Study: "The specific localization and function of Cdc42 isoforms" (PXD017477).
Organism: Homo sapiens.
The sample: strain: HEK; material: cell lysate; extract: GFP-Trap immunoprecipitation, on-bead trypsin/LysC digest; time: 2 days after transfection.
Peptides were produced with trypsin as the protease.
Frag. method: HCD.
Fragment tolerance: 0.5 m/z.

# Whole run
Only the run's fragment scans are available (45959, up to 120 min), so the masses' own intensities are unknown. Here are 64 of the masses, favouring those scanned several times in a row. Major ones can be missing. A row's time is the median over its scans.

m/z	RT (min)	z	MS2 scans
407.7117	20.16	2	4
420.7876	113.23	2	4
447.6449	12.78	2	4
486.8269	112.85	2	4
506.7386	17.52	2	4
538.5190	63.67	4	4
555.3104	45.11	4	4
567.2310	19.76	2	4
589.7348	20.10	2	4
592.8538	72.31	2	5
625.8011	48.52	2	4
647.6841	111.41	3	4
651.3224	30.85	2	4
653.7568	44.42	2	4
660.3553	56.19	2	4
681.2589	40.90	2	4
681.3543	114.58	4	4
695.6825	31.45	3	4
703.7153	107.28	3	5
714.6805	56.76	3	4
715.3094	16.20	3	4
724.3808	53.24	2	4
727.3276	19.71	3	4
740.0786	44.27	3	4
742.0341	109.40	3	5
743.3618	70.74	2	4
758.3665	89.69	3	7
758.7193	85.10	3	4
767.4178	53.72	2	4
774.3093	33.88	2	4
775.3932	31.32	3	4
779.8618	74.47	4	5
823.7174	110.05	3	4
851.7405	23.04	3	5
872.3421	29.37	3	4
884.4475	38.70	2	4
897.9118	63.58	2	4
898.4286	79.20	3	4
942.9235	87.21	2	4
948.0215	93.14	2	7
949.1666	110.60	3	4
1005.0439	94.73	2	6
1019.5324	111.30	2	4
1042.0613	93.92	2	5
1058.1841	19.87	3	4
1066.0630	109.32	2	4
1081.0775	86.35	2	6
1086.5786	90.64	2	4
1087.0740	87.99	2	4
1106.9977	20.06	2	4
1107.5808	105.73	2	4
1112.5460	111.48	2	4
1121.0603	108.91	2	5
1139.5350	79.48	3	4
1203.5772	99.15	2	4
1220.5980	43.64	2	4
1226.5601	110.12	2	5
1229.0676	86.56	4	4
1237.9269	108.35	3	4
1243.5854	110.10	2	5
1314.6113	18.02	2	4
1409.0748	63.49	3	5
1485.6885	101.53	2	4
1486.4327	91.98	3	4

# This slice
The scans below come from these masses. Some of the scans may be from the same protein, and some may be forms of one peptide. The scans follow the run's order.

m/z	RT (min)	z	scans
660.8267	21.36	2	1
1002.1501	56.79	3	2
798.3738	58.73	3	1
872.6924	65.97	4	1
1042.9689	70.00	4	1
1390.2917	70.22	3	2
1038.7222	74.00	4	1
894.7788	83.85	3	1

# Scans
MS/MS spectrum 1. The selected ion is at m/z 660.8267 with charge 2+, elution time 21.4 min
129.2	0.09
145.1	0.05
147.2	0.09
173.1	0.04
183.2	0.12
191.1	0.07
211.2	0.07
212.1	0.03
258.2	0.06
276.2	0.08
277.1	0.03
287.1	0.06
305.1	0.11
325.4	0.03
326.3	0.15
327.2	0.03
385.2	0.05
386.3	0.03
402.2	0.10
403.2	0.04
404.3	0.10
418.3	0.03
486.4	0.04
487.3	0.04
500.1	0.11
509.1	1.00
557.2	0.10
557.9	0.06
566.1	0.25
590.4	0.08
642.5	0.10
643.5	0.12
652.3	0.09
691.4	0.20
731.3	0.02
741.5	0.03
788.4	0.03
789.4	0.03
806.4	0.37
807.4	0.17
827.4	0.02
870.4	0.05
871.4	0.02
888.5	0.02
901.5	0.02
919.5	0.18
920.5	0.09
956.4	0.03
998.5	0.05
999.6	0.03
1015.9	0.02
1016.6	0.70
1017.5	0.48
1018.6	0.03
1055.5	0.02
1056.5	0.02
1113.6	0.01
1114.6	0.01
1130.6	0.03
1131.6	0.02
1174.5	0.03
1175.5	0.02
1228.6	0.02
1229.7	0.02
Ranked matches: {"CSNPLDTSVKEK": "probable"}
From: CTP synthase 1 (CTPS1, P17812)
Fragment annotation:
  129.2 y(1)-H2O
  147.2 y(1)
  173.1 b(2)-H2O
  191.1 b(2)
  258.2 y(2)-H2O
  276.2 y(2)
  287.1 b(3)-H2O
  305.1 b(3)
  385.2 b(4)-NH3
  402.2 b(4)
  403.2 b(4) M+1
  404.3 y(3)
  486.4 y(4)-NH3
  487.3 a(5)
  500.1 y(9)-H2O++
  509.1 y(9)++
  566.1 y(10)++
  590.4 y(5)
  691.4 y(6)
  731.3 b(7)
  788.4 y(7)-H2O
  806.4 y(7)
  807.4 y(7) M+1
  901.5 y(8)-H2O
  919.5 y(8)
  920.5 y(8) M+1
  998.5 y(9)-H2O
  1016.6 y(9)
  1017.5 y(9) M+1
  1113.6 y(10)-NH3
  1130.6 y(10)
  1131.6 y(10) M+1
  1174.5 b(11)
  1175.5 b(11) M+1

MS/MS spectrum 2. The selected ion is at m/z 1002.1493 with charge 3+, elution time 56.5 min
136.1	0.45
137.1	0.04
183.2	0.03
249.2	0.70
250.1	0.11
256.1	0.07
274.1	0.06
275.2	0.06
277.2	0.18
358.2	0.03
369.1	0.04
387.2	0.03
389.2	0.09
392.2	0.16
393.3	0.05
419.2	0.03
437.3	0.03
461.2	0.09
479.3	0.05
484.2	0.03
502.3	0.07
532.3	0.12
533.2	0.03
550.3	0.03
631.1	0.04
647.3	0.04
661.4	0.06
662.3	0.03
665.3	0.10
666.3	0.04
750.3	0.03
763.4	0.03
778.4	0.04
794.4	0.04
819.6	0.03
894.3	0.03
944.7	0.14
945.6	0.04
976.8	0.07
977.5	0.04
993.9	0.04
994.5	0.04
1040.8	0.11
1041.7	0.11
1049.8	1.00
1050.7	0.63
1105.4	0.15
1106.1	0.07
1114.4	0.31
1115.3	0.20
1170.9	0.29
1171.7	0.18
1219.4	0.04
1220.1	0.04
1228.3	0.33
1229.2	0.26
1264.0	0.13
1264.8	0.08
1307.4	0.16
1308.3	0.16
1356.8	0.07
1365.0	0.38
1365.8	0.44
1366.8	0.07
Ranked matches: {"YIDSADLEPITSQEEPVRYHEAWQK": "confident"}
From: CTP synthase 1 (CTPS1, P17812)
Fragment annotation:
  136.1 Imm-Y
  249.2 a(2)
  277.2 b(2)
  392.2 b(3)
  393.3 b(3) M+1
  461.2 y(3)
  479.3 b(4)
  532.3 y(4)
  533.2 y(4) M+1
  550.3 b(5)
  647.3 b(6)-H2O
  661.4 y(5)
  662.3 y(5) M+1
  665.3 b(6)
  666.3 b(6) M+1
  750.3 a(7)
  778.4 b(7)
  944.7 y(15)++ or b(17)++
  1040.8 y(17)-H2O++ or y(17)-NH3++
  1049.8 y(17)++
  1105.4 y(18)-H2O++ or y(18)-NH3++
  1114.4 y(18)++
  1170.9 y(19)++
  1228.3 y(20)++
  1264.0 y(21)++ or b(22)-H2O++
  1307.4 y(22)++
  1365.0 y(23)++
  1365.8 b(23)++

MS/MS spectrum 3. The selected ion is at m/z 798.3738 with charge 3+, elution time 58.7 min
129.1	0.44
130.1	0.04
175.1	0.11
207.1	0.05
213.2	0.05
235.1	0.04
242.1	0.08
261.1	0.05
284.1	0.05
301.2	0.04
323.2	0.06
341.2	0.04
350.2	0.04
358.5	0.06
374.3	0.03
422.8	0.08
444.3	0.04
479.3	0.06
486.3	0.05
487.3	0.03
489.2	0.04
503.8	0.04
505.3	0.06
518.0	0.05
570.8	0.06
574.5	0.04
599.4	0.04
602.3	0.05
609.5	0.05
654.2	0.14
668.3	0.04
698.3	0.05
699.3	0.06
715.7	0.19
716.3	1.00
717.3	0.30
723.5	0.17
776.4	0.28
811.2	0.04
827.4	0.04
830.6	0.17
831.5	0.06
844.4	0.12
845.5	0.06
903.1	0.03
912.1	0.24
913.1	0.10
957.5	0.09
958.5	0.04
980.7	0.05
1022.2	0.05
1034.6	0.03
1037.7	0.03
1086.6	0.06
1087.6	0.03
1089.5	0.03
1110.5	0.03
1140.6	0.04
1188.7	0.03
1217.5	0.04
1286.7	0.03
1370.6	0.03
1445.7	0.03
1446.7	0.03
Ranked matches: {"IC[+31.9898]ANHYITPMMELKPNAGSDR": "possible"}
From: Ran-specific GTPase-activating protein (RANBP1, P43487), if the peptide is right
Fragment annotation:
  175.1 y(1)
  422.8 y(8)++
  479.3 y(9)++
  505.3 y(5)
  609.5 y(11)++
  698.3 y(7)-H2O
  699.3 y(7)-NH3
  715.7 y(19)+++
  716.3 y(7)
  723.5 y(13)++
  830.6 y(15)++ or b(14)-H2O++
  844.4 y(8)
  845.5 y(8) M+1
  912.1 y(16)++
  957.5 y(9)
  958.5 y(9) M+1
  1037.7 y(18)++
  1086.6 y(10)
  1087.6 y(10) M+1
  1140.6 y(20)++
  1217.5 y(11)
  1445.7 y(13)
  1446.7 y(13) M+1

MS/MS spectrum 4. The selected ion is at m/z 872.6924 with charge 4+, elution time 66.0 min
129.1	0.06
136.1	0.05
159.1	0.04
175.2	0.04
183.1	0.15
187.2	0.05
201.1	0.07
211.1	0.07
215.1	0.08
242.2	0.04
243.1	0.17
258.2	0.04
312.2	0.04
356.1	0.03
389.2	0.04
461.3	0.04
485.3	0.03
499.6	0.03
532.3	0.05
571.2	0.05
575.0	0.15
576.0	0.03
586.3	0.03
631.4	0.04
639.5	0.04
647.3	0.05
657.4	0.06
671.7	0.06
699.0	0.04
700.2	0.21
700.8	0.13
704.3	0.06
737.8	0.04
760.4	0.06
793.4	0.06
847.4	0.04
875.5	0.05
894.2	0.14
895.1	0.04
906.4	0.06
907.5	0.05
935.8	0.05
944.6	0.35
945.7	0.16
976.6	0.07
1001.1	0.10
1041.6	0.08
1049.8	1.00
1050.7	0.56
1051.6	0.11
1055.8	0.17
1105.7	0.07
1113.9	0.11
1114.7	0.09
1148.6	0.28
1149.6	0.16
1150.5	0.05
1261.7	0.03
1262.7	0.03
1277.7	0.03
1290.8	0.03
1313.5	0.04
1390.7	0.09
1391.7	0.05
Compared with scan 2, this peptide measures about 483.31 Da heavier. Recurring here: that scan's y(3), y(4) and y(17)++. Shifted by that mass: scan 2's b(2) to 760.4 (b(6) here), b(3) to 875.5 (b(7) here), b(6) to 1148.6 (b(10) here), b(7) to 1261.7 (b(11) here).
Ranked matches: {"LEIKYIDSADLEPITSQEEPVRYHEAWQK": "confident"}
From: CTP synthase 1 (CTPS1, P17812)
Fragment annotation:
  136.1 Imm-Y
  159.1 Imm-W
  215.1 a(2)
  243.1 b(2)
  258.2 y(2)-NH3
  356.1 b(3)
  461.3 y(3)
  532.3 y(4)
  575.0 b(10)++
  631.4 b(11)++
  647.3 b(5)
  657.4 y(10)++
  700.2 y(17)+++
  760.4 b(6)
  875.5 b(7)
  894.2 y(14)++
  944.6 y(15)++
  1001.1 y(16)++
  1049.8 y(17)++
  1113.9 y(18)++
  1148.6 b(10)
  1149.6 b(10) M+1
  1261.7 b(11)
  1262.7 b(11) M+1
  1313.5 y(10)
  1390.7 b(12)
  1391.7 b(12) M+1

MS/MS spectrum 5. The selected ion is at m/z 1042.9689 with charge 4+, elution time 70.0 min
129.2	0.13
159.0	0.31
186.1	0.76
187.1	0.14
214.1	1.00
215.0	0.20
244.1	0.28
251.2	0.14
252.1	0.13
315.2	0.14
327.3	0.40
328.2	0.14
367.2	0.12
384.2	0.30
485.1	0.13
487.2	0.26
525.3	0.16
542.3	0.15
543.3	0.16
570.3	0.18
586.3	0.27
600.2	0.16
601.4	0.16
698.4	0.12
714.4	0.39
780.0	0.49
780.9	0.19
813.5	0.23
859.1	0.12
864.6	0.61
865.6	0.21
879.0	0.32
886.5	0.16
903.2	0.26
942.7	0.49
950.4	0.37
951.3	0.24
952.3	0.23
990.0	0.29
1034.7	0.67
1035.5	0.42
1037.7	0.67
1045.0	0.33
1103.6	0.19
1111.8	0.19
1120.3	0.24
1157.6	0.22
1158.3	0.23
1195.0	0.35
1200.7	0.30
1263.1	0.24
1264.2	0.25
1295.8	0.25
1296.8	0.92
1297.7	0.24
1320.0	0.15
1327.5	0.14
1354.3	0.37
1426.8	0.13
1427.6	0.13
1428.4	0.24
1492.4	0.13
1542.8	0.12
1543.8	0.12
Ranked matches: {"NVLGWQDANSTEFDPTTSHPVVVDMPEHNPGQM[Oxidation]GGTMR picked at isotope +1": "unlikely", "NVLGWQDANSTEFDPTTSHPVVVDMPEHN[Deamidated]PGQM[Oxidation]GGTMR": "unlikely", "NVLGWQDAN[Deamidated]STEFDPTTSHPVVVDMPEHNPGQM[Oxidation]GGTMR": "unlikely", "NVLGWQDANSTEFDPTTSHPVVVDMPEHN[Deamidated]PGQMGGTM[Oxidation]R": "unlikely"}
From: CTP synthase 1 (CTPS1, P17812), if the peptide is right
Fragment annotation (best match):
  159.0 Imm-W
  186.1 a(2)
  214.1 b(2)
  327.3 b(3)
  367.2 b(4)-NH3
  384.2 b(4)
  542.3 a(5)
  543.3 b(10)++
  570.3 b(5)
  698.4 b(6)
  714.4 y(13)++
  780.0 y(14)++
  813.5 b(7)
  864.6 y(24)+++
  950.4 y(9)
  951.3 y(9) M+1
  1034.7 y(19)++
  1157.6 y(32)+++
  1427.6 y(13)

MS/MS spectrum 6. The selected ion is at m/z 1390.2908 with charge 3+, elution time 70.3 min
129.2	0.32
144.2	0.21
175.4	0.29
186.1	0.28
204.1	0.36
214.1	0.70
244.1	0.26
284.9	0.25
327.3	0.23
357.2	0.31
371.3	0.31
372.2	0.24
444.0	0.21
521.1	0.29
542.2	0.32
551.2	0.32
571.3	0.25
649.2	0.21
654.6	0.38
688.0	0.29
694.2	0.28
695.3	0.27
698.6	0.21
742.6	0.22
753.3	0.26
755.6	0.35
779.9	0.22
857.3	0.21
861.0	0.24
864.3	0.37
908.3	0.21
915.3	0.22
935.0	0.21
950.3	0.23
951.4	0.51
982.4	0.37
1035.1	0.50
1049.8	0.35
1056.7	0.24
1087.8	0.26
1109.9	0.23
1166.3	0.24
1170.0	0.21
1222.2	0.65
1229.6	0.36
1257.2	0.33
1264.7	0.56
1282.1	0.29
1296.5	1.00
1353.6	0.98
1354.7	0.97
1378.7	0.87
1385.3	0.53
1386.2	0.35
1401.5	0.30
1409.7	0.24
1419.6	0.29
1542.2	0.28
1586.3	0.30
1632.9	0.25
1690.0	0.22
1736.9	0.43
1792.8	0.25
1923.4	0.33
Ranked matches: {"NVLGWQDANSTEFDPTTSHPVVVDMPEHNPGQ[Deamidated]M[Oxidation]GGTMR": "possible", "NVLGWQDANSTEFDPTTSHPVVVDM[Oxidation]PEHNPGQ[Deamidated]MGGTMR": "unlikely", "NVLGWQDANSTEFDPTTSHPVVVDM[Oxidation]PEHN[Deamidated]PGQMGGTMR": "unlikely"}
These differ only in where the modification sits.
From: CTP synthase 1 (CTPS1, P17812), if the peptide is right
Fragment annotation (best match):
  175.4 y(1)
  186.1 a(2)
  204.1 y(3)++
  214.1 b(2)
  327.3 b(3)
  521.1 y(5)
  951.4 y(9)
  1035.1 y(19)++
  1296.5 y(24)++
  1419.6 b(26)++
  1586.3 y(29)++
  1923.4 b(36)-H2O++

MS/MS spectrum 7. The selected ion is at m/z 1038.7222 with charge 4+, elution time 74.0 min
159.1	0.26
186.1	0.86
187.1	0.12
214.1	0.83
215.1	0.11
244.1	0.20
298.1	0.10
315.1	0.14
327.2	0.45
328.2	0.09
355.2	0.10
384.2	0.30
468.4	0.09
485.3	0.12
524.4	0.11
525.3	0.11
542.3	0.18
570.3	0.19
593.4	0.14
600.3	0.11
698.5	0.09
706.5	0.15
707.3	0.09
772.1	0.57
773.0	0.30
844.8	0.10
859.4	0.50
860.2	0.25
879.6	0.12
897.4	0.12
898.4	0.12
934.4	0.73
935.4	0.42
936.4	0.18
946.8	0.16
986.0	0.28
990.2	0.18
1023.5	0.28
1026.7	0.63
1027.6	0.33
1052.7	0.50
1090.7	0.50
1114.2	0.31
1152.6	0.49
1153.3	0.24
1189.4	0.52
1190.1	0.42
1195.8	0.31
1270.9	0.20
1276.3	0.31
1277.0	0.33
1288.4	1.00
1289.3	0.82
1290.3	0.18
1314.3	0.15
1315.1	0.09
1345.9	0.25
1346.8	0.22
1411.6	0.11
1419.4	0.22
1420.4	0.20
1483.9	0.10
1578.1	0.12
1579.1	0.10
Ranked matches: {"NVLGWQDANSTEFDPTTSHPVVVDMPEHNPGQMGGTMR": "confident"}
From: CTP synthase 1 (CTPS1, P17812)
Fragment annotation:
  159.1 Imm-W
  186.1 a(2)
  214.1 b(2)
  327.2 b(3)
  384.2 b(4)
  542.3 a(5)
  570.3 b(5)
  593.4 y(11)++
  698.5 b(6)
  706.5 y(13)++
  772.1 y(14)++
  859.4 y(24)+++
  897.4 y(25)+++
  934.4 y(9)
  935.4 y(9) M+1
  946.8 y(26)+++
  1023.5 y(28)+++
  1026.7 y(19)++
  1114.2 y(31)+++
  1152.6 y(32)+++
  1189.4 y(22)++
  1276.3 y(35)+++
  1288.4 y(24)++
  1345.9 y(25)++
  1411.6 y(13)
  1419.4 y(26)++
  1483.9 y(27)++
  1578.1 y(29)++

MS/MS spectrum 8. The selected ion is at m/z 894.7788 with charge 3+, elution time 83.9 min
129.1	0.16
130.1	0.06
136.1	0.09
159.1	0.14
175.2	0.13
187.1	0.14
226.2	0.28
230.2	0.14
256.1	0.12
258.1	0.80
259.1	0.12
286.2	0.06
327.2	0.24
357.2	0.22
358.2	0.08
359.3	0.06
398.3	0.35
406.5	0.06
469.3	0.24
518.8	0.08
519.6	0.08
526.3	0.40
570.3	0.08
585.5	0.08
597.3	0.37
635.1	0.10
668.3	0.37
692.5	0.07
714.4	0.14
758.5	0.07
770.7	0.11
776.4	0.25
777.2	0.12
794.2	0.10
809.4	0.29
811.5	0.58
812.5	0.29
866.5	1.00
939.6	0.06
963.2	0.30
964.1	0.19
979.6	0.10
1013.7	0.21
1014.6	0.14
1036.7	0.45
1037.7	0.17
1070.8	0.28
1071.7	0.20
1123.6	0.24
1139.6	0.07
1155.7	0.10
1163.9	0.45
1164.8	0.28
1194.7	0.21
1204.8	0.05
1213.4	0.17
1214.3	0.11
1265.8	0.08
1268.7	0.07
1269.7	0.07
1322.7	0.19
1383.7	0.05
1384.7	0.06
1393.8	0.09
Ranked matches: {"AWVWNTHADFADECPKPELLAIR": "probable"}
From: Ran-specific GTPase-activating protein (RANBP1, P43487)
Fragment annotation:
  159.1 Imm-W
  175.2 y(1)
  230.2 a(2)
  258.1 b(2)
  357.2 b(3)
  406.5 y(7)++
  518.8 y(9)++
  570.3 y(10)++
  585.5 y(5)
  635.1 y(11)++
  692.5 y(12)++
  714.4 y(6)
  758.5 b(6)
  776.4 y(20)+++
  809.4 y(21)+++
  811.5 y(7)
  812.5 y(7) M+1
  939.6 y(8)
  963.2 y(17)++
  1013.7 y(18)++
  1036.7 y(9)
  1037.7 y(9) M+1
  1070.8 y(19)++
  1139.6 y(10)
  1163.9 y(20)++
  1213.4 y(21)++
  1268.7 y(11)
  1269.7 y(11) M+1
  1383.7 y(12)
  1384.7 y(12) M+1

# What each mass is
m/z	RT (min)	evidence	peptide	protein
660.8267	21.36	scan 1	CSNPLDTSVKEK	CTPS1
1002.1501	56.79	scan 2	YIDSADLEPITSQEEPVRYHEAWQK	CTPS1
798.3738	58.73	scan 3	IC[+31.9898]ANHYITPMMELKPNAGSDR (only a guess)	RANBP1, if the peptide is right
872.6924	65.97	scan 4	LEIKYIDSADLEPITSQEEPVRYHEAWQK	CTPS1
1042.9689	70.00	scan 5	NVLGWQDANSTEFDPTTSHPVVVDMPEHNPGQM[Oxidation]GGTMR picked at isotope +1 (only a guess)	CTPS1, if the peptide is right
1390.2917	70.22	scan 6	NVLGWQDANSTEFDPTTSHPVVVDMPEHNPGQ[Deamidated]M[Oxidation]GGTMR (only a guess)	CTPS1, if the peptide is right
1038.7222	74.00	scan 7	NVLGWQDANSTEFDPTTSHPVVVDMPEHNPGQMGGTMR	CTPS1
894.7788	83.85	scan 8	AWVWNTHADFADECPKPELLAIR	RANBP1

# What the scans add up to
- Scans 1, 2, 4 and 7: 4 peptides of CTP synthase 1 (CTPS1, P17812). These scans cover residues 218-229, 332-360 and 412-449 of its 591 residues. Scans 5 and 6 may belong here too.